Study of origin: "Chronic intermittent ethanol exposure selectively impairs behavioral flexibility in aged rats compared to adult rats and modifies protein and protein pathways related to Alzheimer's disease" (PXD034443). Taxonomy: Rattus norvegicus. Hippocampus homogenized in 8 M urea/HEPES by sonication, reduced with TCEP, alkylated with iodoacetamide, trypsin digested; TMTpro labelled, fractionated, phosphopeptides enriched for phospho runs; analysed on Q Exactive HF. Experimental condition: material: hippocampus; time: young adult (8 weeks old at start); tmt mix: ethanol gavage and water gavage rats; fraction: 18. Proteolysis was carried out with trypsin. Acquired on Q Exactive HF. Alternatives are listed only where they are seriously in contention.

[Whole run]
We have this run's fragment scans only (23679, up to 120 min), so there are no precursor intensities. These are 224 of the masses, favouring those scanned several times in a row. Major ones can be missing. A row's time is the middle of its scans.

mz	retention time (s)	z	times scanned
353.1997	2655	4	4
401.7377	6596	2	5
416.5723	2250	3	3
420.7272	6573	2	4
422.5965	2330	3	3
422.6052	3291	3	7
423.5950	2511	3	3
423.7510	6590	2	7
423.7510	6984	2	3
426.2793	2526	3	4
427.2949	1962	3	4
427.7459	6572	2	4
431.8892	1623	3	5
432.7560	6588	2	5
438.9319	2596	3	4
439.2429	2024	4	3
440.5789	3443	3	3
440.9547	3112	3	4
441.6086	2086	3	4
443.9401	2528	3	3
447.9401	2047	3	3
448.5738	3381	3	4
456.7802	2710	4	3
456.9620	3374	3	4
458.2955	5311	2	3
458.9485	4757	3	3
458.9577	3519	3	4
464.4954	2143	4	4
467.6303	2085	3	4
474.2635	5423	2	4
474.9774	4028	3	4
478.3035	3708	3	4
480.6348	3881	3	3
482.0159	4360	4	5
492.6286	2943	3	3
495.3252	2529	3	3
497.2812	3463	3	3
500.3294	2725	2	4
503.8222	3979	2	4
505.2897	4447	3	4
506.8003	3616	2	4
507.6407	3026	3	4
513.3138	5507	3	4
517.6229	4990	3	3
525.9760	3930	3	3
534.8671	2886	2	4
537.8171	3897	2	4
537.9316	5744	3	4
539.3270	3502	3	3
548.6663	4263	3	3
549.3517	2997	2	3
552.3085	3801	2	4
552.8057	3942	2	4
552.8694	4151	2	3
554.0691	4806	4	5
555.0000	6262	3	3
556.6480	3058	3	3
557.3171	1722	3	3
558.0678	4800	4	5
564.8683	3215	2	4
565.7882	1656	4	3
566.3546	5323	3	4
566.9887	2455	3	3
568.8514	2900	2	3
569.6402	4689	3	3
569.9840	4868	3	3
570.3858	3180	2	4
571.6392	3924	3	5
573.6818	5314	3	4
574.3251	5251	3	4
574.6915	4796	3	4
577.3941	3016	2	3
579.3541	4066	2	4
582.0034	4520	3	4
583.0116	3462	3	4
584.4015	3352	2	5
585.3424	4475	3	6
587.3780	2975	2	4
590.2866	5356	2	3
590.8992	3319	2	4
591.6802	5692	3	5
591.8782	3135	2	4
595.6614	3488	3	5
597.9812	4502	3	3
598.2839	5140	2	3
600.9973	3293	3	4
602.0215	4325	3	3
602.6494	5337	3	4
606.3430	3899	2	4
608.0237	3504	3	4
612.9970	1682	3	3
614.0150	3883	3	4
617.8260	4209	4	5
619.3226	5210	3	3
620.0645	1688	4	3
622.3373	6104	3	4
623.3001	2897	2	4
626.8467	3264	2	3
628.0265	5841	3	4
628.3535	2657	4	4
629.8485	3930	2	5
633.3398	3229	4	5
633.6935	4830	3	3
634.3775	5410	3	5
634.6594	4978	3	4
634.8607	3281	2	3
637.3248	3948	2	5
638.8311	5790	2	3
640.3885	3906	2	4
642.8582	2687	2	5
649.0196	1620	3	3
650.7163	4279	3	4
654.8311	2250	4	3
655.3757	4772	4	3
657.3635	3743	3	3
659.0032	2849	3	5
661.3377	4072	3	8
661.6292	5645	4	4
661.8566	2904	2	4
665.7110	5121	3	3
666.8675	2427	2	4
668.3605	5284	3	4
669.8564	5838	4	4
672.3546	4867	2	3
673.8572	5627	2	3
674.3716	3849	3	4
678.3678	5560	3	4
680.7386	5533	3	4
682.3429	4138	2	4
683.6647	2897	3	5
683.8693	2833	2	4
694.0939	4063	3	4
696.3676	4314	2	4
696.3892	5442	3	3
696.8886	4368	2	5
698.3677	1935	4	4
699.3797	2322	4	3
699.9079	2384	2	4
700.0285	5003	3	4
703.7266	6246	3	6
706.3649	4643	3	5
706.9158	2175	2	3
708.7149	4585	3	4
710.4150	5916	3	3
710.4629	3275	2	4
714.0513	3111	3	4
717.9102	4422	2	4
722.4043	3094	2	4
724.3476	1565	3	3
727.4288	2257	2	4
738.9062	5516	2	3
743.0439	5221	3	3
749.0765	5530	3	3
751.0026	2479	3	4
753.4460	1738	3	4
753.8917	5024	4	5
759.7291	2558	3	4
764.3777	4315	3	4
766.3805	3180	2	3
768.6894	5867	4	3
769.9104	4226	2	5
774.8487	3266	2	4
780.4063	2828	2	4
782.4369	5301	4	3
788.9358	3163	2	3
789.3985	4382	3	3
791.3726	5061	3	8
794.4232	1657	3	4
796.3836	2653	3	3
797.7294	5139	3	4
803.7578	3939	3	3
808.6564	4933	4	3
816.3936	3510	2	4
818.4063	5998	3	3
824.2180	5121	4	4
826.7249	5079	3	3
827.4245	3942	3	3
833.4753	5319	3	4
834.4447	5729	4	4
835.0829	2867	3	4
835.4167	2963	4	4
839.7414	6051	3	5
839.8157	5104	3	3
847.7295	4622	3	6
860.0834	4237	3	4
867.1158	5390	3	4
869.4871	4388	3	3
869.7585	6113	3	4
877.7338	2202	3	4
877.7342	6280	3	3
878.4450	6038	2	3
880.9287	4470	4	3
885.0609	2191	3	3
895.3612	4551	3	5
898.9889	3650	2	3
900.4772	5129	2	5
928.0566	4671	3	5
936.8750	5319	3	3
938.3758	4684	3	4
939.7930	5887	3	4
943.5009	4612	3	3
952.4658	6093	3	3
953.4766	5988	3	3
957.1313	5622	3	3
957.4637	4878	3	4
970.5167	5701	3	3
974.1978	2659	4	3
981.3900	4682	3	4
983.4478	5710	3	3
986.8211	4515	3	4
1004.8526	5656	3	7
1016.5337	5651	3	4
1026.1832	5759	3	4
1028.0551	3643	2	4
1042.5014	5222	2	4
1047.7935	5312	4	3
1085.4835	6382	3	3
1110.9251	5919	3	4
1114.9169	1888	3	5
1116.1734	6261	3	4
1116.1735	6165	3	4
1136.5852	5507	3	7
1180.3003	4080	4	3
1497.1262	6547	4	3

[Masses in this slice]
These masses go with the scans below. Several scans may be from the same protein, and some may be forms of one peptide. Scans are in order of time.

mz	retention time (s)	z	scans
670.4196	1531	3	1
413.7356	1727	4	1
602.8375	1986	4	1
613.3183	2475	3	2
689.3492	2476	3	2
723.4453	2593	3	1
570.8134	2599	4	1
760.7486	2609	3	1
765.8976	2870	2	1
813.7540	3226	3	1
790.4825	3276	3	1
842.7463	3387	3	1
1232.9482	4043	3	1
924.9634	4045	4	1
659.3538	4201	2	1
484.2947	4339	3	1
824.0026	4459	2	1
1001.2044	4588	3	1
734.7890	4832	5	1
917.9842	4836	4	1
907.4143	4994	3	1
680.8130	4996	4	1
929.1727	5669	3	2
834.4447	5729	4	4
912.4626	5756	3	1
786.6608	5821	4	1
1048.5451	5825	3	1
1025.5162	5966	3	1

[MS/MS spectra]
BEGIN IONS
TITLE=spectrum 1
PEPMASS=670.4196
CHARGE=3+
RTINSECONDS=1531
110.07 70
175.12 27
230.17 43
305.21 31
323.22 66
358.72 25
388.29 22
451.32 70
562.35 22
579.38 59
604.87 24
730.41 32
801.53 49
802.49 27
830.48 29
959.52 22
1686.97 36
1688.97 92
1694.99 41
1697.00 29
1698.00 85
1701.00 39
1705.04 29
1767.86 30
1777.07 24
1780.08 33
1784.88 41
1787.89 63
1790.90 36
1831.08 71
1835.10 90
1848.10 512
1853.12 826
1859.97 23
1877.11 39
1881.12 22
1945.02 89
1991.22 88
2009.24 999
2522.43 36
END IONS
Proposed peptide: [TMTpro]-TGGAGAGK[TMTpro]PPK[TMTpro]R
Probability: 90%
Protein: Potassium voltage-gated channel subfamily Q member 2 (Kcnq2, A0A8I5ZWG8)
Peak labels: 175.12 y(1), 801.53 y(4), 802.49 y(11)^2, 604.87 b(8)^2, 1835.10 b(11), 2009.24 p, 305.21 tag ion

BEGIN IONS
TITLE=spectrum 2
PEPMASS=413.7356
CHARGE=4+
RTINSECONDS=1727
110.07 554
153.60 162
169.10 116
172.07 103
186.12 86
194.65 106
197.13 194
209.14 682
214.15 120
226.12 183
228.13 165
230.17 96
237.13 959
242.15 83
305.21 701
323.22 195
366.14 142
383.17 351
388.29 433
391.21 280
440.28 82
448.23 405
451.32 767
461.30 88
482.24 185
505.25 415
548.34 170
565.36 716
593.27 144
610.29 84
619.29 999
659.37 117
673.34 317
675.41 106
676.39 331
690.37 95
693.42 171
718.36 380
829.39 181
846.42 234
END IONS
Proposed peptide: HVPGGGNVQIQNK[TMTpro]
Probability: 99%
Protein: Microtubule-associated protein (Map4, A0A8I5ZRQ1)
Peak labels: 451.32 y(1), 565.36 y(2), 693.42 y(3), 237.13 b(2), 391.21 b(4), 448.23 b(5), 505.25 b(6), 619.29 b(7), 718.36 b(8), 846.42 b(9), 548.34 y(2)-NH3, 675.41 y(3)-H2O, 676.39 y(3)-NH3, 829.39 b(9)-NH3, 209.14 a(2), 690.37 a(8), 172.07 int(GN), 197.13 int(VP), 214.15 int(QI-CO), 228.13 int(VQ), 242.15 int(QI), 383.17 int(PGGGN), 482.24 int(PGGGNV), 110.07 imm(H), 305.21 tag ion

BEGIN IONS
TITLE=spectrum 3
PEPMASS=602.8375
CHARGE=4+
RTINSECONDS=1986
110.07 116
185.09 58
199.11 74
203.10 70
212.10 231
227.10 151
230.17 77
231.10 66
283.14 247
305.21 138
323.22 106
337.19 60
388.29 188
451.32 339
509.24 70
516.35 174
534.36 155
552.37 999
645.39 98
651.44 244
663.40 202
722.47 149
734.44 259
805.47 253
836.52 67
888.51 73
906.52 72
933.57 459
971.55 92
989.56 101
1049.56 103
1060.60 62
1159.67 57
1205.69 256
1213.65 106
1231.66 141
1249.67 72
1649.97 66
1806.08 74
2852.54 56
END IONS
Proposed peptide: K[TMTpro]TEAATTAGNPEPNAVTK[TMTpro]
Probability: 90%
Other possibilities: [TMTpro]-KTEAATTAGNPEPNAVTK[TMTpro] 10%
Positional isomers that this scan does not fully resolve.
Protein: Microtubule-associated protein (Map4, A0A8I5ZRQ1)
Peak labels (best match): 451.32 y(1), 552.37 y(2), 651.44 y(3), 722.47 y(4), 836.52 y(5), 933.57 y(6), 1159.67 y(8), 534.36 b(2), 663.40 b(3), 734.44 b(4), 805.47 b(5), 906.52 b(6), 1249.67 b(10), 516.35 b(2)-H2O, 645.39 b(3)-H2O, 888.51 b(6)-H2O, 989.56 b(7)-H2O, 1060.60 b(8)-H2O, 1231.66 b(10)-H2O, 185.09 int(TT-H2O), 199.11 int(PE-CO), 203.10 int(TT), 212.10 int(NP), 227.10 int(PE), 231.10 int(TE), 283.14 int(PNA), 509.24 int(PEPNA), 305.21 tag ion

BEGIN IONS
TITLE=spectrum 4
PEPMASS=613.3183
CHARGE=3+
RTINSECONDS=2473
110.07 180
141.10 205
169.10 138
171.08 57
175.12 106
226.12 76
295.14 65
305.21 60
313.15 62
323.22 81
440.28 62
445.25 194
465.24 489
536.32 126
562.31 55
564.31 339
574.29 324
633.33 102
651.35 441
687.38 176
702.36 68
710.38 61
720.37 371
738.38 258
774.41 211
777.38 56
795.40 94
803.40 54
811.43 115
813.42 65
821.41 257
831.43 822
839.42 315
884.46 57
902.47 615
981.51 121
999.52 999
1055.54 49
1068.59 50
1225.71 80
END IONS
Proposed peptide: [TMTpro]-C[Carbamidomethyl]VSSTPAGSIEAQAR
Probability: 99%
Protein: Inactive tyrosine-protein kinase 7 (Ptk7, A0A8I6ALM9)
Peak labels: 175.12 y(1), 445.25 y(4), 574.29 y(5), 687.38 y(6), 774.41 y(7), 831.43 y(8), 902.47 y(9), 999.52 y(10), 465.24 b(1), 564.31 b(2), 651.35 b(3), 738.38 b(4), 839.42 b(5), 813.42 y(8)-H2O, 884.46 y(9)-H2O, 981.51 y(10)-H2O, 633.33 b(3)-H2O, 720.37 b(4)-H2O, 821.41 b(5)-H2O, 536.32 a(2), 710.38 a(4), 811.43 a(5), 141.10 int(PA-CO), 169.10 int(PA), 226.12 int(PAG), 313.15 int(PAGS), 305.21 tag ion

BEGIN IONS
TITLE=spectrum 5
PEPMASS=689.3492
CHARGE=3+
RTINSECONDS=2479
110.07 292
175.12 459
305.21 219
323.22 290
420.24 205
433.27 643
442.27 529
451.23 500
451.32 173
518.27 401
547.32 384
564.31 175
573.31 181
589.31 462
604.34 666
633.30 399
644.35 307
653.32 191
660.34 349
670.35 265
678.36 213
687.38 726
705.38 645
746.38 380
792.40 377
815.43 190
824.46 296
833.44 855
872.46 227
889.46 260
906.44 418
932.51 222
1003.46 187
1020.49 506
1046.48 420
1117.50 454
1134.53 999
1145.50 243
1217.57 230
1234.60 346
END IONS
Proposed peptide: [TMTpro]-QNGTQVNNNNNIFER
Probability: 99%
Protein: Neurabin-1 (Ppp1r9a, O35867)
Peak labels: 175.12 y(1), 451.23 y(3), 564.31 y(4), 678.36 y(5), 792.40 y(6), 906.44 y(7), 1020.49 y(8), 1134.53 y(9), 433.27 b(1), 547.32 b(2), 604.34 b(3), 705.38 b(4), 833.44 b(5), 932.51 b(6), 660.34 y(5)-H2O, 1003.46 y(8)-NH3, 1117.50 y(9)-NH3, 687.38 b(4)-H2O, 815.43 b(5)-H2O, 305.21 tag ion

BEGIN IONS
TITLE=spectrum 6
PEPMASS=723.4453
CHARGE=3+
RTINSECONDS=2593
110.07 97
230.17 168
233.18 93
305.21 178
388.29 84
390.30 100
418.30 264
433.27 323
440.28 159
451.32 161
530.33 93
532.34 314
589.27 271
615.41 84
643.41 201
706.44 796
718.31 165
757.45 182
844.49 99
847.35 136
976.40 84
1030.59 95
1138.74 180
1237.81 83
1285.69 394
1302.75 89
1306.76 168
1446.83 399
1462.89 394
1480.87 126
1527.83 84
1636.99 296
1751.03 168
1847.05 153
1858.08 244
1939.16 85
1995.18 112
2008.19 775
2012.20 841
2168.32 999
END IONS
Proposed peptide: [TMTpro]-INPQSSVK[TMTpro]PSAK[TMTpro]
Probability: 99%
Protein: COP9 signalosome subunit 7A (Cops7a, A0A8I5ZU93)
Peak labels: 451.32 y(1), 706.44 y(4), 1138.74 y(5), 1237.81 y(6), 1636.99 y(10), 1751.03 y(11), 418.30 b(1), 532.34 b(2), 757.45 b(4), 844.49 b(5), 1030.59 b(7), 1462.89 b(8), 390.30 a(1), 2168.32 p, 305.21 tag ion

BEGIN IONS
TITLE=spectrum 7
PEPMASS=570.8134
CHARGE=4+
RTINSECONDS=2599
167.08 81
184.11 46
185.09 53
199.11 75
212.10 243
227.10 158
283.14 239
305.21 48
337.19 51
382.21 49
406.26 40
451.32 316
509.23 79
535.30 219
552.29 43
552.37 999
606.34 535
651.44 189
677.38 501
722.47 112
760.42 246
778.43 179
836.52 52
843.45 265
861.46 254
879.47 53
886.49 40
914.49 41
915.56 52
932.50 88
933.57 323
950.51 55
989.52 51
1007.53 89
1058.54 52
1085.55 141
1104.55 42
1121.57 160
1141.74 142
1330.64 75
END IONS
Compared with scan 3, this peptide measures about 128.10 Da lighter. Shared peaks include scan 3's y(1), y(2), y(3), y(4), y(5) and y(6). Shifted by that mass: that scan's b(2) to 406.26 (b(1) here), b(3) to 535.30 (b(2) here), b(4) to 606.34 (b(3) here), b(5) to 677.38 (b(4) here), b(6) to 778.43 (b(5) here).
Proposed peptide: [TMTpro]-TEAATTAGNPEPNAVTK[TMTpro]
Probability: 99%
Protein: Microtubule-associated protein (Map4, A0A8I5ZRQ1)
Peak labels: 451.32 y(1), 552.37 y(2), 651.44 y(3), 722.47 y(4), 836.52 y(5), 933.57 y(6), 406.26 b(1), 535.30 b(2), 606.34 b(3), 677.38 b(4), 778.43 b(5), 879.47 b(6), 950.51 b(7), 1007.53 b(8), 1121.57 b(9), 915.56 y(6)-H2O, 760.42 b(5)-H2O, 861.46 b(6)-H2O, 932.50 b(7)-H2O, 989.52 b(8)-H2O, 1104.55 b(9)-NH3, 1330.64 b(11)-NH3, 184.11 int(NP-CO), 199.11 int(PE-CO), 212.10 int(NP), 227.10 int(PE), 283.14 int(PNA), 382.21 int(PNAV), 509.23 int(PEPNA), 305.21 tag ion

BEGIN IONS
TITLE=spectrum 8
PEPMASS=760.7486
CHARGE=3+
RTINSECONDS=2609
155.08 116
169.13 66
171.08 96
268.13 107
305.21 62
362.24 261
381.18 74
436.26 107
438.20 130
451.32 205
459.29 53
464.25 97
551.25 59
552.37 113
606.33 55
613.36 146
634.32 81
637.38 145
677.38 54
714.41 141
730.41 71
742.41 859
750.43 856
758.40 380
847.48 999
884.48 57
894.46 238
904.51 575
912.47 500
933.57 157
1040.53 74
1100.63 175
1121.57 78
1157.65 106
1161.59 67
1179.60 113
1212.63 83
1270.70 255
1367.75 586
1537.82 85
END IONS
Same neutral mass as scan 7, in a different charge state and at about the same time. The peaks in common include that scan's b(4), b(9), y(1), y(2) and y(6).
Proposed peptide: [TMTpro]-TEAATTAGNPEPNAVTK[TMTpro]
Probability: 90%
Protein: Microtubule-associated protein (Map4, A0A8I5ZRQ1)
Peak labels: 451.32 y(1), 552.37 y(2), 933.57 y(6), 677.38 b(4), 1121.57 b(9), 305.21 tag ion

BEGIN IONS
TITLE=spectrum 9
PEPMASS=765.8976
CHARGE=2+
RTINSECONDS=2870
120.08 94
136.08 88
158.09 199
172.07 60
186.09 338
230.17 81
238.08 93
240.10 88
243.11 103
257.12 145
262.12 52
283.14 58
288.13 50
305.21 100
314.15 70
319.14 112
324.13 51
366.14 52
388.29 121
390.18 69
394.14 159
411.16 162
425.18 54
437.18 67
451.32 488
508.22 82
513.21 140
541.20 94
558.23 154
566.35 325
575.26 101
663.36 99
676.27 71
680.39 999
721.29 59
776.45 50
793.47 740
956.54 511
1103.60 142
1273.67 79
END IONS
Proposed peptide: NAAGNFYINDK[TMTpro]
Probability: 99%
Protein: Delta-1-pyrroline-5-carboxylate dehydrogenase, mitochondrial (Aldh4a1, P0C2X9)
Peak labels: 451.32 y(1), 566.35 y(2), 680.39 y(3), 793.47 y(4), 956.54 y(5), 1103.60 y(6), 186.09 b(2), 257.12 b(3), 314.15 b(4), 575.26 b(6), 663.36 y(3)-NH3, 776.45 y(4)-NH3, 240.10 b(3)-NH3, 411.16 b(5)-NH3, 558.23 b(6)-NH3, 721.29 b(7)-NH3, 158.09 a(2), 172.07 int(GN), 243.11 int(AGN), 262.12 int(NF), 319.14 int(GNF), 390.18 int(AGNF), 425.18 int(NFY), 120.08 imm(F), 136.08 imm(Y), 305.21 tag ion

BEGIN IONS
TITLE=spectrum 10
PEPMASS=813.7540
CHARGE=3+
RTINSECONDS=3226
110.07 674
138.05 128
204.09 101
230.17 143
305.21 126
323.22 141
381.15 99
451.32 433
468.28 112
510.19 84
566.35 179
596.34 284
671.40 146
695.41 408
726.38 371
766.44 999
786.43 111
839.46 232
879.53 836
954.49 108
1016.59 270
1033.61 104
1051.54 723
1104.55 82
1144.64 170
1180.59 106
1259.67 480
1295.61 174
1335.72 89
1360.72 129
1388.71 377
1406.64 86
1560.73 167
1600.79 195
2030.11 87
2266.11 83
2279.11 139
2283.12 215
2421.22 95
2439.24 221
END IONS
Proposed peptide: [TMTpro]-YQVAIHQDEPDIC[Carbamidomethyl]DK[TMTpro]
Probability: 99%
Protein: Arginyl-tRNA--protein transferase 1 (Ate1, A0A8I6AL43)
Peak labels: 451.32 y(1), 566.35 y(2), 726.38 y(3), 839.46 y(4), 954.49 y(5), 1051.54 y(6), 1180.59 y(7), 1295.61 y(8), 1560.73 y(10), 468.28 b(1), 596.34 b(2), 695.41 b(3), 766.44 b(4), 879.53 b(5), 1016.59 b(6), 1144.64 b(7), 1259.67 b(8), 1388.71 b(9), 1600.79 b(11), 1406.64 y(9)-NH3, 1360.72 a(9), 2439.24 p, 381.15 int(HQD), 510.19 int(HQDE), 110.07 imm(H), 305.21 tag ion

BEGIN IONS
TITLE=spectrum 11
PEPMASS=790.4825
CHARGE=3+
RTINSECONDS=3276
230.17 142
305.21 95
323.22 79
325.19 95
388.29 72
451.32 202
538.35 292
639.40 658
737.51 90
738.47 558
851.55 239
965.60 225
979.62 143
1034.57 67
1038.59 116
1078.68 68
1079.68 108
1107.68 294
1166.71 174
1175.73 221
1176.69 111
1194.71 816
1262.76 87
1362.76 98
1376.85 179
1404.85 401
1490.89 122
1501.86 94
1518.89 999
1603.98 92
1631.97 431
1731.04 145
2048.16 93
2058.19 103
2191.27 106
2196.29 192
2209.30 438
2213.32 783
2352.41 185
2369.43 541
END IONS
Proposed peptide: [TMTpro]-K[TMTpro]NQQSPINIVTSK[TMTpro]
Probability: 99%
Protein: Carbonic anhydrase 4 (Ca4, P48284)
Peak labels: 451.32 y(1), 538.35 y(2), 639.40 y(3), 738.47 y(4), 965.60 y(6), 1078.68 y(7), 1175.73 y(8), 1262.76 y(9), 737.51 b(1), 851.55 b(2), 979.62 b(3), 1107.68 b(4), 1194.71 b(5), 1404.85 b(7), 1518.89 b(8), 1631.97 b(9), 1731.04 b(10), 1176.69 b(5)-H2O, 1501.86 b(8)-NH3, 1079.68 a(4), 1166.71 a(5), 1376.85 a(7), 1490.89 a(8), 1603.98 a(9), 2369.43 p, 325.19 int(PIN), 305.21 tag ion

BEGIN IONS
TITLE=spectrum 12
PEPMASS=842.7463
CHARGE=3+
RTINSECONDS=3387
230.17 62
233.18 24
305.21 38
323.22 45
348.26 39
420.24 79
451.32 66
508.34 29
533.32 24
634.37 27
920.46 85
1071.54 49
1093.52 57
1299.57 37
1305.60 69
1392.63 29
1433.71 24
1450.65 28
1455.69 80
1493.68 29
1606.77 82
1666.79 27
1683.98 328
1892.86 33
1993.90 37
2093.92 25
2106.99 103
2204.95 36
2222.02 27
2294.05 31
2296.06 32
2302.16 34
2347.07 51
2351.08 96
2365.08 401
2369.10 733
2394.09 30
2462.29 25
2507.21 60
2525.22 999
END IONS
Proposed peptide: [TMTpro]-DLTGGGDLTSPDASASSC[Carbamidomethyl]GK[TMTpro] plus a sodium ion in place of a proton (+21.982 Da), site not determined
Probability: 90%
Protein: Neurabin-1 (Ppp1r9a, O35867)
Peak labels: 451.32 y(1), 508.34 y(2), 1071.54 y(8), 1305.60 y(10), 1392.63 y(11), 1493.68 y(12), 1606.77 y(13), 1892.86 y(17), 1993.90 y(18), 2106.99 y(19), 420.24 b(1), 533.32 b(2), 634.37 b(3), 920.46 b(7), 1455.69 b(12), 1666.79 b(15)-H2O, 305.21 tag ion

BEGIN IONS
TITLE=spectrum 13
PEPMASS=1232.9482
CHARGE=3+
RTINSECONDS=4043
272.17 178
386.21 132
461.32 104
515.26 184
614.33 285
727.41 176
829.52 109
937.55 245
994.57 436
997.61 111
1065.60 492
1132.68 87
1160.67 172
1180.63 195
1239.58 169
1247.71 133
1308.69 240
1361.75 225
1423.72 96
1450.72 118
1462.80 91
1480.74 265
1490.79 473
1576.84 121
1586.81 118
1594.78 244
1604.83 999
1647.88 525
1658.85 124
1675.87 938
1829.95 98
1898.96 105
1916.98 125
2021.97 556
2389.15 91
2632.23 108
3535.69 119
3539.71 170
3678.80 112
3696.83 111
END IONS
Proposed peptide: [TMTpro]-RPAISPAYSNENAPGSWNGDQDAGPLLVENPR
Probability: 99%
Protein: Neuroligin-3 (Nlgn3, Q62889)
Peak labels: 272.17 y(2), 386.21 y(3), 515.26 y(4), 614.33 y(5), 727.41 y(6), 937.55 y(8), 994.57 y(9), 1065.60 y(10), 1180.63 y(11), 1308.69 y(12), 1423.72 y(13), 1480.74 y(14), 1594.78 y(15), 2021.97 y(19), 461.32 b(1), 829.52 b(5), 997.61 b(7), 1160.67 b(8), 1247.71 b(9), 1361.75 b(10), 1490.79 b(11), 1604.83 b(12), 1675.87 b(13), 1829.95 b(15), 1916.98 b(16), 2389.15 b(20), 2632.23 b(22), 1658.85 b(13)-NH3, 1898.96 b(16)-H2O, 1132.68 a(8), 1462.80 a(11), 1576.84 a(12), 1647.88 a(13), 3696.83 p

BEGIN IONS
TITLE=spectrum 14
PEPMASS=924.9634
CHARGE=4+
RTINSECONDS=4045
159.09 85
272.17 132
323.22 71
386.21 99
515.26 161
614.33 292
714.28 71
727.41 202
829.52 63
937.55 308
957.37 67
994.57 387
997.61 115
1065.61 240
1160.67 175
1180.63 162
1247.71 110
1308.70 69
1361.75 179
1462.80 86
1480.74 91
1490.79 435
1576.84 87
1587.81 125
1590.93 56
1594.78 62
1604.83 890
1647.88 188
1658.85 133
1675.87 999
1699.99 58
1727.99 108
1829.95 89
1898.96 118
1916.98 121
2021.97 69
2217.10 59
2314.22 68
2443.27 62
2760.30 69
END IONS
Same neutral mass as scan 13, in a different charge state and at about the same time. Shared peaks include that scan's y(6), y(8), y(9), y(10), y(11), y(14), y(15) and y(19).
Proposed peptide: [TMTpro]-RPAISPAYSNENAPGSWNGDQDAGPLLVENPR
Probability: 99%
Protein: Neuroligin-3 (Nlgn3, Q62889)
Peak labels: 272.17 y(2), 386.21 y(3), 515.26 y(4), 614.33 y(5), 727.41 y(6), 937.55 y(8), 994.57 y(9), 1065.61 y(10), 1180.63 y(11), 1480.74 y(14), 1594.78 y(15), 2021.97 y(19), 829.52 b(5), 997.61 b(7), 1160.67 b(8), 1247.71 b(9), 1361.75 b(10), 1490.79 b(11), 1604.83 b(12), 1675.87 b(13), 1829.95 b(15), 1916.98 b(16), 2217.10 b(18), 2760.30 b(24), 1587.81 b(12)-NH3, 1658.85 b(13)-NH3, 1898.96 b(16)-H2O, 1462.80 a(11), 1576.84 a(12), 1647.88 a(13), 159.09 imm(W)

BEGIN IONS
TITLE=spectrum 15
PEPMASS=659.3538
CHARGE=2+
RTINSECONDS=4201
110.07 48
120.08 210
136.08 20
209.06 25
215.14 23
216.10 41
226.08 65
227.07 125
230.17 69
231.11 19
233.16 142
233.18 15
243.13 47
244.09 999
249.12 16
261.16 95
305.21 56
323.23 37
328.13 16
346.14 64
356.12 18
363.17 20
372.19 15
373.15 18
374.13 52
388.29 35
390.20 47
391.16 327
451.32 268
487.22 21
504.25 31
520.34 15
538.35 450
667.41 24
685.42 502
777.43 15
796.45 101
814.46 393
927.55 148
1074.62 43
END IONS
Proposed peptide: DQFLEFSK[TMTpro]
Probability: 99%
Protein: Carbonic anhydrase 4 (Ca4, P48284)
Peak labels: 451.32 y(1), 538.35 y(2), 685.42 y(3), 814.46 y(4), 927.55 y(5), 1074.62 y(6), 244.09 b(2), 391.16 b(3), 504.25 b(4), 520.34 y(2)-H2O, 667.41 y(3)-H2O, 796.45 y(4)-H2O, 226.08 b(2)-H2O, 227.07 b(2)-NH3, 373.15 b(3)-H2O, 374.13 b(3)-NH3, 487.22 b(4)-NH3, 216.10 a(2), 363.17 a(3), 215.14 int(LE-CO), 233.16 int(FL-CO), 243.13 int(LE), 261.16 int(FL), 372.19 int(FLE-H2O), 390.20 int(FLE), 120.08 imm(F), 305.21 tag ion

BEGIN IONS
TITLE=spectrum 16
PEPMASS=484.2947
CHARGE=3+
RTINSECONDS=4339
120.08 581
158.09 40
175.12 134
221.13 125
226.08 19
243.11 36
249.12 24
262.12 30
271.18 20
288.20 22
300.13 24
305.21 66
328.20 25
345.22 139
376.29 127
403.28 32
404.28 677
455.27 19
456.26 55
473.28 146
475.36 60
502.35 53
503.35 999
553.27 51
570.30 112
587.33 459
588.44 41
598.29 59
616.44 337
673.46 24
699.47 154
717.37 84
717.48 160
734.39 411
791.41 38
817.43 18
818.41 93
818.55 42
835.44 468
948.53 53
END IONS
Proposed peptide: [TMTpro]-VVITFNQGLR
Probability: 99%
Protein: Acetyl-coenzyme A synthetase (Acss1, D3ZZN3)
Peak labels: 175.12 y(1), 288.20 y(2), 345.22 y(3), 473.28 y(4), 587.33 y(5), 734.39 y(6), 835.44 y(7), 948.53 y(8), 404.28 b(1), 503.35 b(2), 616.44 b(3), 717.48 b(4), 158.09 y(1)-NH3, 271.18 y(2)-NH3, 328.20 y(3)-NH3, 455.27 y(4)-H2O, 456.26 y(4)-NH3, 570.30 y(5)-NH3, 717.37 y(6)-NH3, 817.43 y(7)-H2O, 818.41 y(7)-NH3, 699.47 b(4)-H2O, 376.29 a(1), 475.36 a(2), 588.44 a(3), 221.13 int(TF-CO), 243.11 int(NQ), 249.12 int(TF), 262.12 int(FN), 300.13 int(NQG), 120.08 imm(F), 305.21 tag ion

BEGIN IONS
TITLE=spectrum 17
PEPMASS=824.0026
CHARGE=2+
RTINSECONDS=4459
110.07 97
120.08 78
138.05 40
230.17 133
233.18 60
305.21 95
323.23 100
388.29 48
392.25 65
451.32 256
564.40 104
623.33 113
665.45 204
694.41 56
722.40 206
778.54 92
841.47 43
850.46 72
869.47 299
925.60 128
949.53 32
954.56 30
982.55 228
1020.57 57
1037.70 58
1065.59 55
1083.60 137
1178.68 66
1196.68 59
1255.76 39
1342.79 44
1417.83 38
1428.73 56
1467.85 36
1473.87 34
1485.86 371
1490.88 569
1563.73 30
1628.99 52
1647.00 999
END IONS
Proposed peptide: [TMTpro]-SSGSVFITLK[TMTpro]
Probability: 99%
Protein: Signal recognition particle 14 kDa protein (Srp14, B2RYW7)
Peak labels: 451.32 y(1), 564.40 y(2), 665.45 y(3), 778.54 y(4), 925.60 y(5), 1255.76 y(9), 392.25 b(1), 623.33 b(4), 722.40 b(5), 869.47 b(6), 982.55 b(7), 1083.60 b(8), 1196.68 b(9), 1065.59 b(8)-H2O, 1178.68 b(9)-H2O, 694.41 a(5), 841.47 a(6), 954.56 a(7), 1647.00 p, 120.08 imm(F), 305.21 tag ion

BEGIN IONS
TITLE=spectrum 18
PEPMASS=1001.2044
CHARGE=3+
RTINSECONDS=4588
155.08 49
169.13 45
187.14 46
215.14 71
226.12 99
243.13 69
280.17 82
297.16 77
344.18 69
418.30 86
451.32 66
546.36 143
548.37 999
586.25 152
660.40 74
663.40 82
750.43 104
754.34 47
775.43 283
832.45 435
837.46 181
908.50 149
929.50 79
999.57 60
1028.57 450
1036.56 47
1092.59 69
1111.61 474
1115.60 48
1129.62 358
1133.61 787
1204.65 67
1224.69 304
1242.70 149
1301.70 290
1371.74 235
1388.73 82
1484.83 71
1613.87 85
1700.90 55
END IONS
Proposed peptide: [TMTpro]-IQNDGPVTIELESPAPGAASSDPK[TMTpro]
Probability: 99%
Protein: D-aminoacyl-tRNA deacylase (Dtd1, B0K014)
Peak labels: 451.32 y(1), 548.37 y(2), 663.40 y(3), 750.43 y(4), 837.46 y(5), 908.50 y(6), 1036.56 y(8), 1133.61 y(9), 1204.65 y(10), 1301.70 y(11), 1388.73 y(12), 418.30 b(1), 546.36 b(2), 660.40 b(3), 775.43 b(4), 832.45 b(5), 929.50 b(6), 1028.57 b(7), 1129.62 b(8), 1242.70 b(9), 1371.74 b(10), 1484.83 b(11), 1613.87 b(12), 1700.90 b(13), 1115.60 y(9)-H2O, 1111.61 b(8)-H2O, 1224.69 b(9)-H2O, 155.08 int(GP), 187.14 int(TI-CO), 215.14 int(TI), 226.12 int(APG), 243.13 int(IE), 297.16 int(APGA), 344.18 int(TIE)

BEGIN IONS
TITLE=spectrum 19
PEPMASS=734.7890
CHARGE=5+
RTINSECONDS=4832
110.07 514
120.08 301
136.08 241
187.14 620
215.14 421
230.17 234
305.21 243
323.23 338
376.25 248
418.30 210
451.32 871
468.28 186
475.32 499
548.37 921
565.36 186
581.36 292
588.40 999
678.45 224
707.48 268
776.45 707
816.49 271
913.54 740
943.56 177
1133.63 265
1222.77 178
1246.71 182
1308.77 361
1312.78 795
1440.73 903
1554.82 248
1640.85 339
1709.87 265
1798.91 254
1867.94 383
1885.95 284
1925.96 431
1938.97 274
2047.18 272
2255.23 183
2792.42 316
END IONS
Proposed peptide: [TMTpro]-LGTAEIEDAMADHPAVPETAVIGYPHDIK[TMTpro] selected as M+1
Probability: 90%
Protein: Acetyl-coenzyme A synthetase (Acss1, D3ZZN3)
Peak labels: 451.32 y(1), 816.49 y(4), 913.54 y(5), 1133.63 y(7), 1246.71 y(8), 418.30 b(1), 475.32 b(2), 776.45 b(5), 1925.96 b(16), 548.37 a(3), 110.07 imm(H), 136.08 imm(Y), 305.21 tag ion

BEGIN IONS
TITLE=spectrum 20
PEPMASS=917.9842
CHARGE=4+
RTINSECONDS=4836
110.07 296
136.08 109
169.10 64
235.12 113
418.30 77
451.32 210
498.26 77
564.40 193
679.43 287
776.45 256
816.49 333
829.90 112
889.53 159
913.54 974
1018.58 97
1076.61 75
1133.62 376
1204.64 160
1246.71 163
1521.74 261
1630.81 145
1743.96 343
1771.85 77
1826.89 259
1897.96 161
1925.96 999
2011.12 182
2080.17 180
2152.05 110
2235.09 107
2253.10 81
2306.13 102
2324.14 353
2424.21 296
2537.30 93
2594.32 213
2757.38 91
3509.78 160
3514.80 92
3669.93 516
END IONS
Proposed peptide: [TMTpro]-LGTAEIEDAMADHPAVPETAVIGYPHDIK[TMTpro]
Probability: 99%
Protein: Acetyl-coenzyme A synthetase (Acss1, D3ZZN3)
Peak labels: 451.32 y(1), 564.40 y(2), 679.43 y(3), 816.49 y(4), 913.54 y(5), 1076.61 y(6), 1246.71 y(8), 1743.96 y(13), 2011.12 y(16), 418.30 b(1), 776.45 b(5), 889.53 b(6), 1018.58 b(7), 1204.64 b(9), 1521.74 b(12), 829.90 b(13)^2, 1826.89 b(15), 1925.96 b(16), 2152.05 b(18), 2253.10 b(19), 2324.14 b(20), 2235.09 b(19)-H2O, 2306.13 b(20)-H2O, 1897.96 a(16), 169.10 int(PA), 235.12 int(HP), 498.26 int(PETAV), 110.07 imm(H), 136.08 imm(Y)

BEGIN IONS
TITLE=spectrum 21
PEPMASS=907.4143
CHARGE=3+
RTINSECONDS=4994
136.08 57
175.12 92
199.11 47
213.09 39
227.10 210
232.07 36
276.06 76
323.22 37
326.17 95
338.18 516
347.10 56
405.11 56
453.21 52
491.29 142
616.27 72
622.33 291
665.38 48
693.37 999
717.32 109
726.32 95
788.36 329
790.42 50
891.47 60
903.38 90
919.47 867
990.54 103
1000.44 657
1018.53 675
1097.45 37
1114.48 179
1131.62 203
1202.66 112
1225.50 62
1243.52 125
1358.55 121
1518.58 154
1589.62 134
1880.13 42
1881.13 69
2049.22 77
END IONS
Proposed peptide: [TMTpro]-WMAPEVIAC[Carbamidomethyl]DENPDATYDYR
Probability: 99%
Protein: Misshapen-like kinase 1 (Mink1, F1LP90)
Peak labels: 175.12 y(1), 338.18 y(2), 453.21 y(3), 616.27 y(4), 717.32 y(5), 788.36 y(6), 903.38 y(7), 1000.44 y(8), 1114.48 y(9), 1243.52 y(10), 1358.55 y(11), 1518.58 y(12), 1589.62 y(13), 491.29 b(1), 622.33 b(2), 693.37 b(3), 790.42 b(4), 919.47 b(5), 1018.53 b(6), 1131.62 b(7), 1202.66 b(8), 1097.45 y(9)-NH3, 1225.50 y(10)-H2O, 665.38 a(3), 891.47 a(5), 990.54 a(6), 199.11 int(PE-CO), 213.09 int(PD), 227.10 int(PE), 232.07 int(AC[Carbamidomethyl]), 276.06 int(C[Carbamidomethyl]D), 326.17 int(PEV), 347.10 int(AC[Carbamidomethyl]D), 405.11 int(C[Carbamidomethyl]DE), 136.08 imm(Y)

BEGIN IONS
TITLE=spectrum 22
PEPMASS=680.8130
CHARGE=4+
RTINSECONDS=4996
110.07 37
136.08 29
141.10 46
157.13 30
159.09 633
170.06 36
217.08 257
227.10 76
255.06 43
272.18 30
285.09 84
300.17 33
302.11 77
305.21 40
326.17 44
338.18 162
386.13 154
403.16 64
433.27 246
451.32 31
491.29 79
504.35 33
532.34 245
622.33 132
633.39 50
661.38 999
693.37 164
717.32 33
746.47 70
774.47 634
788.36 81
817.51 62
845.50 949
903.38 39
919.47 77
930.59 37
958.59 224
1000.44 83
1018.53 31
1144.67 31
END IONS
Same neutral mass as scan 21, at another charge and at about the same time. Shared peaks include that scan's b(3), b(5), b(6), y(2), y(5), y(6), y(7) and y(8).
Proposed peptide: [TMTpro]-WMAPEVIAC[Carbamidomethyl]DENPDATYDYR
Probability: 99%
Protein: Misshapen-like kinase 1 (Mink1, F1LP90)
Peak labels: 338.18 y(2), 717.32 y(5), 788.36 y(6), 903.38 y(7), 1000.44 y(8), 491.29 b(1), 622.33 b(2), 693.37 b(3), 919.47 b(5), 1018.53 b(6), 326.17 int(PEV), 136.08 imm(Y), 159.09 imm(W), 305.21 tag ion

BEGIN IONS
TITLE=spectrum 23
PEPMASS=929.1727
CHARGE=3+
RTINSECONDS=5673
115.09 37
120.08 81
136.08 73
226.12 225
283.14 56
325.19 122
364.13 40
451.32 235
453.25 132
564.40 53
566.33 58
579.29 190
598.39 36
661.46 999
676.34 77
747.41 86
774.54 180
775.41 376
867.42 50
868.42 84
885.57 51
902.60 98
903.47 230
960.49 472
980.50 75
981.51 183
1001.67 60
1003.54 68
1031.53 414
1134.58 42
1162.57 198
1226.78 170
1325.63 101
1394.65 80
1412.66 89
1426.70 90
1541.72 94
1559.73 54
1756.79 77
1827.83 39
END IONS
Proposed peptide: [TMTpro]-C[Carbamidomethyl]NPVQGAMYSFPQVQLPLK[TMTpro]
Probability: 99%
Protein: Alanine aminotransferase 1 (Gpt, P25409)
Peak labels: 451.32 y(1), 564.40 y(2), 661.46 y(3), 774.54 y(4), 902.60 y(5), 1001.67 y(6), 1226.78 y(8), 579.29 b(2), 676.34 b(3), 775.41 b(4), 903.47 b(5), 960.49 b(6), 1031.53 b(7), 1162.57 b(8), 1325.63 b(9), 1412.66 b(10), 1559.73 b(11), 885.57 y(5)-NH3, 1394.65 b(10)-H2O, 1541.72 b(11)-H2O, 747.41 a(4), 226.12 int(PQ), 325.19 int(PVQ), 453.25 int(PQVQ), 566.33 int(PQVQL), 120.08 imm(F), 136.08 imm(Y)

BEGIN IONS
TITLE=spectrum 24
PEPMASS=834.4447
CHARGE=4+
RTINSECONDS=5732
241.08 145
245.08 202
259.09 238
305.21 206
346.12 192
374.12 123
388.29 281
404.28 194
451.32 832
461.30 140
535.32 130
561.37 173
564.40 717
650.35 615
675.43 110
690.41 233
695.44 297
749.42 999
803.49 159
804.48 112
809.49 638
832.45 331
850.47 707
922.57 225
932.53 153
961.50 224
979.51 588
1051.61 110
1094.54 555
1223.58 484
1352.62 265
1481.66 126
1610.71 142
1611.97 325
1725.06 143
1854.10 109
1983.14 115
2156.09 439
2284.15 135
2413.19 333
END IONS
Proposed peptide: [TMTpro]-VMDVTEDEEEEIK[TMTpro]QEINMLK[TMTpro]
Probability: 99%
Protein: Misshapen-like kinase 1 (Mink1, F1LP90)
Peak labels: 451.32 y(1), 564.40 y(2), 695.44 y(3), 809.49 y(4), 922.57 y(5), 1051.61 y(6), 1611.97 y(8), 1725.06 y(9), 1854.10 y(10), 1983.14 y(11), 404.28 b(1), 535.32 b(2), 650.35 b(3), 749.42 b(4), 850.47 b(5), 979.51 b(6), 1094.54 b(7), 1223.58 b(8), 1352.62 b(9), 1481.66 b(10), 1610.71 b(11), 2156.09 b(13), 2284.15 b(14), 2413.19 b(15), 832.45 b(5)-H2O, 961.50 b(6)-H2O, 241.08 int(EE-H2O), 245.08 int(ED), 259.09 int(EE), 346.12 int(TED), 374.12 int(EDE), 561.37 int(K[TMTpro]Q), 675.43 int(EIK[TMTpro]), 690.41 int(K[TMTpro]QE), 803.49 int(EIK[TMTpro]Q), 804.48 int(EEIK[TMTpro]), 305.21 tag ion

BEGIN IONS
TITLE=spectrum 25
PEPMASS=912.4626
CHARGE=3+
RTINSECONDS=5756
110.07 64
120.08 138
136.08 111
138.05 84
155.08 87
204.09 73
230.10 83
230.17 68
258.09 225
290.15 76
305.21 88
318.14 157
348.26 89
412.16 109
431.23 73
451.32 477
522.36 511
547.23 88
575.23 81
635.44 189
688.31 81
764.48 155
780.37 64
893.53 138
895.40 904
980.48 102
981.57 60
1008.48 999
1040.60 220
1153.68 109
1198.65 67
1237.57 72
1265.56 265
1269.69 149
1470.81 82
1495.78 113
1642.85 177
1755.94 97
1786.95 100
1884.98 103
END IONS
Proposed peptide: [TMTpro]-GTSDDDIPC[Carbamidomethyl]PGYLFEEIAK[TMTpro]
Probability: 99%
Protein: TEPSIN, adaptor related protein complex 4 accessory protein (Tepsin, A0A8I6AN03)
Peak labels: 451.32 y(1), 522.36 y(2), 635.44 y(3), 764.48 y(4), 893.53 y(5), 1040.60 y(6), 1153.68 y(7), 1470.81 y(10), 780.37 b(5), 895.40 b(6), 1008.48 b(7), 1265.56 b(9), 980.48 a(7), 1237.57 a(9), 155.08 int(PG), 230.10 int(PC[Carbamidomethyl]-CO), 258.09 int(PC[Carbamidomethyl]), 318.14 int(PGY), 412.16 int(PC[Carbamidomethyl]PG), 431.23 int(PGYL), 575.23 int(PC[Carbamidomethyl]PGY), 688.31 int(PC[Carbamidomethyl]PGYL), 120.08 imm(F), 136.08 imm(Y), 305.21 tag ion

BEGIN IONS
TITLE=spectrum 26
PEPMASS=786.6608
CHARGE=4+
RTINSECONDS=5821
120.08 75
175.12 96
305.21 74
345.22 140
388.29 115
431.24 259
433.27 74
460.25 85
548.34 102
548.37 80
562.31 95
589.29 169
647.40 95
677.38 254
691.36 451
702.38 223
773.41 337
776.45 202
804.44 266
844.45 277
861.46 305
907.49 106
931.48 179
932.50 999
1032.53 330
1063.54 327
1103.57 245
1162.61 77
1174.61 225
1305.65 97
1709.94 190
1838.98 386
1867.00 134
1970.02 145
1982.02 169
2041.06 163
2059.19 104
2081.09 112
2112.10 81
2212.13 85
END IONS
Proposed peptide: [TMTpro]-QEELGAMVDK[TMTpro]EMAATSAAIEDAVR
Probability: 99%
Protein: Huntingtin interacting protein 1 related (Hip1r, F1LML7)
Peak labels: 175.12 y(1), 345.22 y(3), 460.25 y(4), 589.29 y(5), 702.38 y(6), 773.41 y(7), 844.45 y(8), 931.48 y(9), 1032.53 y(10), 1103.57 y(11), 1174.61 y(12), 1305.65 y(13), 1867.00 y(15), 1982.02 y(16), 2081.09 y(17), 2212.13 y(18), 433.27 b(1), 562.31 b(2), 691.36 b(3), 804.44 b(4), 861.46 b(5), 932.50 b(6), 1063.54 b(7), 1162.61 b(8), 1709.94 b(10), 1838.98 b(11), 1970.02 b(12), 2041.06 b(13), 2112.10 b(14), 776.45 a(4), 548.34 int(DK[TMTpro]), 647.40 int(VDK[TMTpro]), 677.38 int(DK[TMTpro]E), 305.21 tag ion

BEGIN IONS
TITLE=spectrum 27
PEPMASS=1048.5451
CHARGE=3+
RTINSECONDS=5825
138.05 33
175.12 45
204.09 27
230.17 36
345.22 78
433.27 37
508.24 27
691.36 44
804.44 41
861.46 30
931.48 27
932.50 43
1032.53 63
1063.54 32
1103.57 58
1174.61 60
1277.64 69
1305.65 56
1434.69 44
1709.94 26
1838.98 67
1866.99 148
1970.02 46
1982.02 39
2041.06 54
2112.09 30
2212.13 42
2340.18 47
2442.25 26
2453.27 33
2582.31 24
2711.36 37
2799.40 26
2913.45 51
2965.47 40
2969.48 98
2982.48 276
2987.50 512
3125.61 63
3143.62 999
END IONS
Same neutral mass as scan 26, in a different charge state and at about the same time. Shared peaks include scan 26's y(9), y(10), y(11), y(12), y(13), y(15), y(16) and y(18).
Proposed peptide: [TMTpro]-QEELGAMVDK[TMTpro]EMAATSAAIEDAVR
Probability: 99%
Protein: Huntingtin interacting protein 1 related (Hip1r, F1LML7)
Peak labels: 175.12 y(1), 345.22 y(3), 931.48 y(9), 1032.53 y(10), 1103.57 y(11), 1174.61 y(12), 1305.65 y(13), 1434.69 y(14), 1866.99 y(15), 1982.02 y(16), 2212.13 y(18), 2340.18 y(20), 2453.27 y(21), 2582.31 y(22), 2711.36 y(23), 433.27 b(1), 691.36 b(3), 804.44 b(4), 861.46 b(5), 932.50 b(6), 1063.54 b(7), 1277.64 b(9), 1709.94 b(10), 1838.98 b(11), 1970.02 b(12), 2041.06 b(13), 2112.09 b(14), 2442.25 b(18), 2799.40 b(21), 3143.62 p

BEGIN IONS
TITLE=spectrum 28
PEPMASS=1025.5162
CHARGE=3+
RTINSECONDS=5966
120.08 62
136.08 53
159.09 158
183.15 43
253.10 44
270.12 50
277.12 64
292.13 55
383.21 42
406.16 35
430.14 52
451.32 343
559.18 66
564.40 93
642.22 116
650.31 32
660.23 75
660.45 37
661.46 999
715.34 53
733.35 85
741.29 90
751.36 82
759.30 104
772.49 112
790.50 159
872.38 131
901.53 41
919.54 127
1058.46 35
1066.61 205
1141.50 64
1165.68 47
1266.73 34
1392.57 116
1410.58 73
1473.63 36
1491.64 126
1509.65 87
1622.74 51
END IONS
Proposed peptide: YQGSLTTPGC[Carbamidomethyl]DETVIWTVFEEPIK[TMTpro]
Probability: 99%
Protein: Carbonic anhydrase 4 (Ca4, P48284)
Peak labels: 451.32 y(1), 564.40 y(2), 661.46 y(3), 790.50 y(4), 919.54 y(5), 1066.61 y(6), 1165.68 y(7), 1266.73 y(8), 292.13 b(2), 650.31 b(6), 751.36 b(7), 1410.58 b(13), 1509.65 b(14), 1622.74 b(15), 772.49 y(4)-H2O, 901.53 y(5)-H2O, 733.35 b(7)-H2O, 1392.57 b(13)-H2O, 1491.64 b(14)-H2O, 277.12 int(FE), 406.16 int(FEE), 430.14 int(PGC[Carbamidomethyl]D), 559.18 int(PGC[Carbamidomethyl]DE), 660.23 int(PGC[Carbamidomethyl]DET), 120.08 imm(F), 136.08 imm(Y), 159.09 imm(W)

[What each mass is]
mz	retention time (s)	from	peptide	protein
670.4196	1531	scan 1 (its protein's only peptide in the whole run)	[TMTpro]-TGGAGAGK[TMTpro]PPK[TMTpro]R	Kcnq2 (rests on one peptide)
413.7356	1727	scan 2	HVPGGGNVQIQNK[TMTpro]	Map4
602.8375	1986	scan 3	K[TMTpro]TEAATTAGNPEPNAVTK[TMTpro] (site uncertain)	Map4
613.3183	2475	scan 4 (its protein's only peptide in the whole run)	[TMTpro]-C[Carbamidomethyl]VSSTPAGSIEAQAR	Ptk7 (rests on one peptide)
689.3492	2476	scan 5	[TMTpro]-QNGTQVNNNNNIFER	Ppp1r9a
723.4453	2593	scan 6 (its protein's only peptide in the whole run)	[TMTpro]-INPQSSVK[TMTpro]PSAK[TMTpro]	Cops7a (rests on one peptide)
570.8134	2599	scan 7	[TMTpro]-TEAATTAGNPEPNAVTK[TMTpro]	Map4
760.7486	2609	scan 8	[TMTpro]-TEAATTAGNPEPNAVTK[TMTpro]	Map4
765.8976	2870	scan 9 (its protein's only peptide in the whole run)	NAAGNFYINDK[TMTpro]	Aldh4a1 (rests on one peptide)
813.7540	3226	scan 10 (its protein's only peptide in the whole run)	[TMTpro]-YQVAIHQDEPDIC[Carbamidomethyl]DK[TMTpro]	Ate1 (rests on one peptide)
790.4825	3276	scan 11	[TMTpro]-K[TMTpro]NQQSPINIVTSK[TMTpro]	Ca4
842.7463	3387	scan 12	[TMTpro]-DLTGGGDLTSPDASASSC[Carbamidomethyl]GK[TMTpro] with a sodium ion in place of a proton (+21.982 Da) (unlocalised)	Ppp1r9a
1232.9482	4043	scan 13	[TMTpro]-RPAISPAYSNENAPGSWNGDQDAGPLLVENPR	Nlgn3
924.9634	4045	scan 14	[TMTpro]-RPAISPAYSNENAPGSWNGDQDAGPLLVENPR	Nlgn3
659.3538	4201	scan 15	DQFLEFSK[TMTpro]	Ca4
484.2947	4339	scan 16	[TMTpro]-VVITFNQGLR	Acss1
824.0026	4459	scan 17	[TMTpro]-SSGSVFITLK[TMTpro]	Srp14
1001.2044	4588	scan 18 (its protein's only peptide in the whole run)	[TMTpro]-IQNDGPVTIELESPAPGAASSDPK[TMTpro]	Dtd1 (rests on one peptide)
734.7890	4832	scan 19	[TMTpro]-LGTAEIEDAMADHPAVPETAVIGYPHDIK[TMTpro] selected as M+1	Acss1
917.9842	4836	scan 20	[TMTpro]-LGTAEIEDAMADHPAVPETAVIGYPHDIK[TMTpro]	Acss1
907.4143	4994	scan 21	[TMTpro]-WMAPEVIAC[Carbamidomethyl]DENPDATYDYR	Mink1
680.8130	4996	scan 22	[TMTpro]-WMAPEVIAC[Carbamidomethyl]DENPDATYDYR	Mink1
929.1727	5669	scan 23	[TMTpro]-C[Carbamidomethyl]NPVQGAMYSFPQVQLPLK[TMTpro]	Gpt
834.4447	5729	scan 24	[TMTpro]-VMDVTEDEEEEIK[TMTpro]QEINMLK[TMTpro]	Mink1
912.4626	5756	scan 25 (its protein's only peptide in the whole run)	[TMTpro]-GTSDDDIPC[Carbamidomethyl]PGYLFEEIAK[TMTpro]	Tepsin (rests on one peptide)
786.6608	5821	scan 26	[TMTpro]-QEELGAMVDK[TMTpro]EMAATSAAIEDAVR	Hip1r
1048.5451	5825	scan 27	[TMTpro]-QEELGAMVDK[TMTpro]EMAATSAAIEDAVR	Hip1r
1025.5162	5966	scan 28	YQGSLTTPGC[Carbamidomethyl]DETVIWTVFEEPIK[TMTpro]	Ca4

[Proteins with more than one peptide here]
- Scans 2, 3, 7 and 8: 3 peptides of Microtubule-associated protein (Map4, A0A8I5ZRQ1). These scans cover residues 711-728 and 768-780 of its 904 residues.
- Scans 5 and 12: 2 peptides of Neurabin-1 (Ppp1r9a, O35867). These scans cover residues 363-382 and 824-838 of its 1095 residues.
- Scans 11, 15 and 28: 3 peptides of Carbonic anhydrase 4 (Ca4, P48284). These scans cover residues 47-59, 217-240 and 244-251 of its 309 residues.
- Scans 16, 19 and 20: 2 peptides of Acetyl-coenzyme A synthetase (Acss1, D3ZZN3). These scans cover residues 208-217 and 553-581 of its 682 residues.
- Scans 21, 22 and 24: 2 peptides of Misshapen-like kinase 1 (Mink1, F1LP90). These scans cover residues 55-74 and 194-213 of its 1336 residues.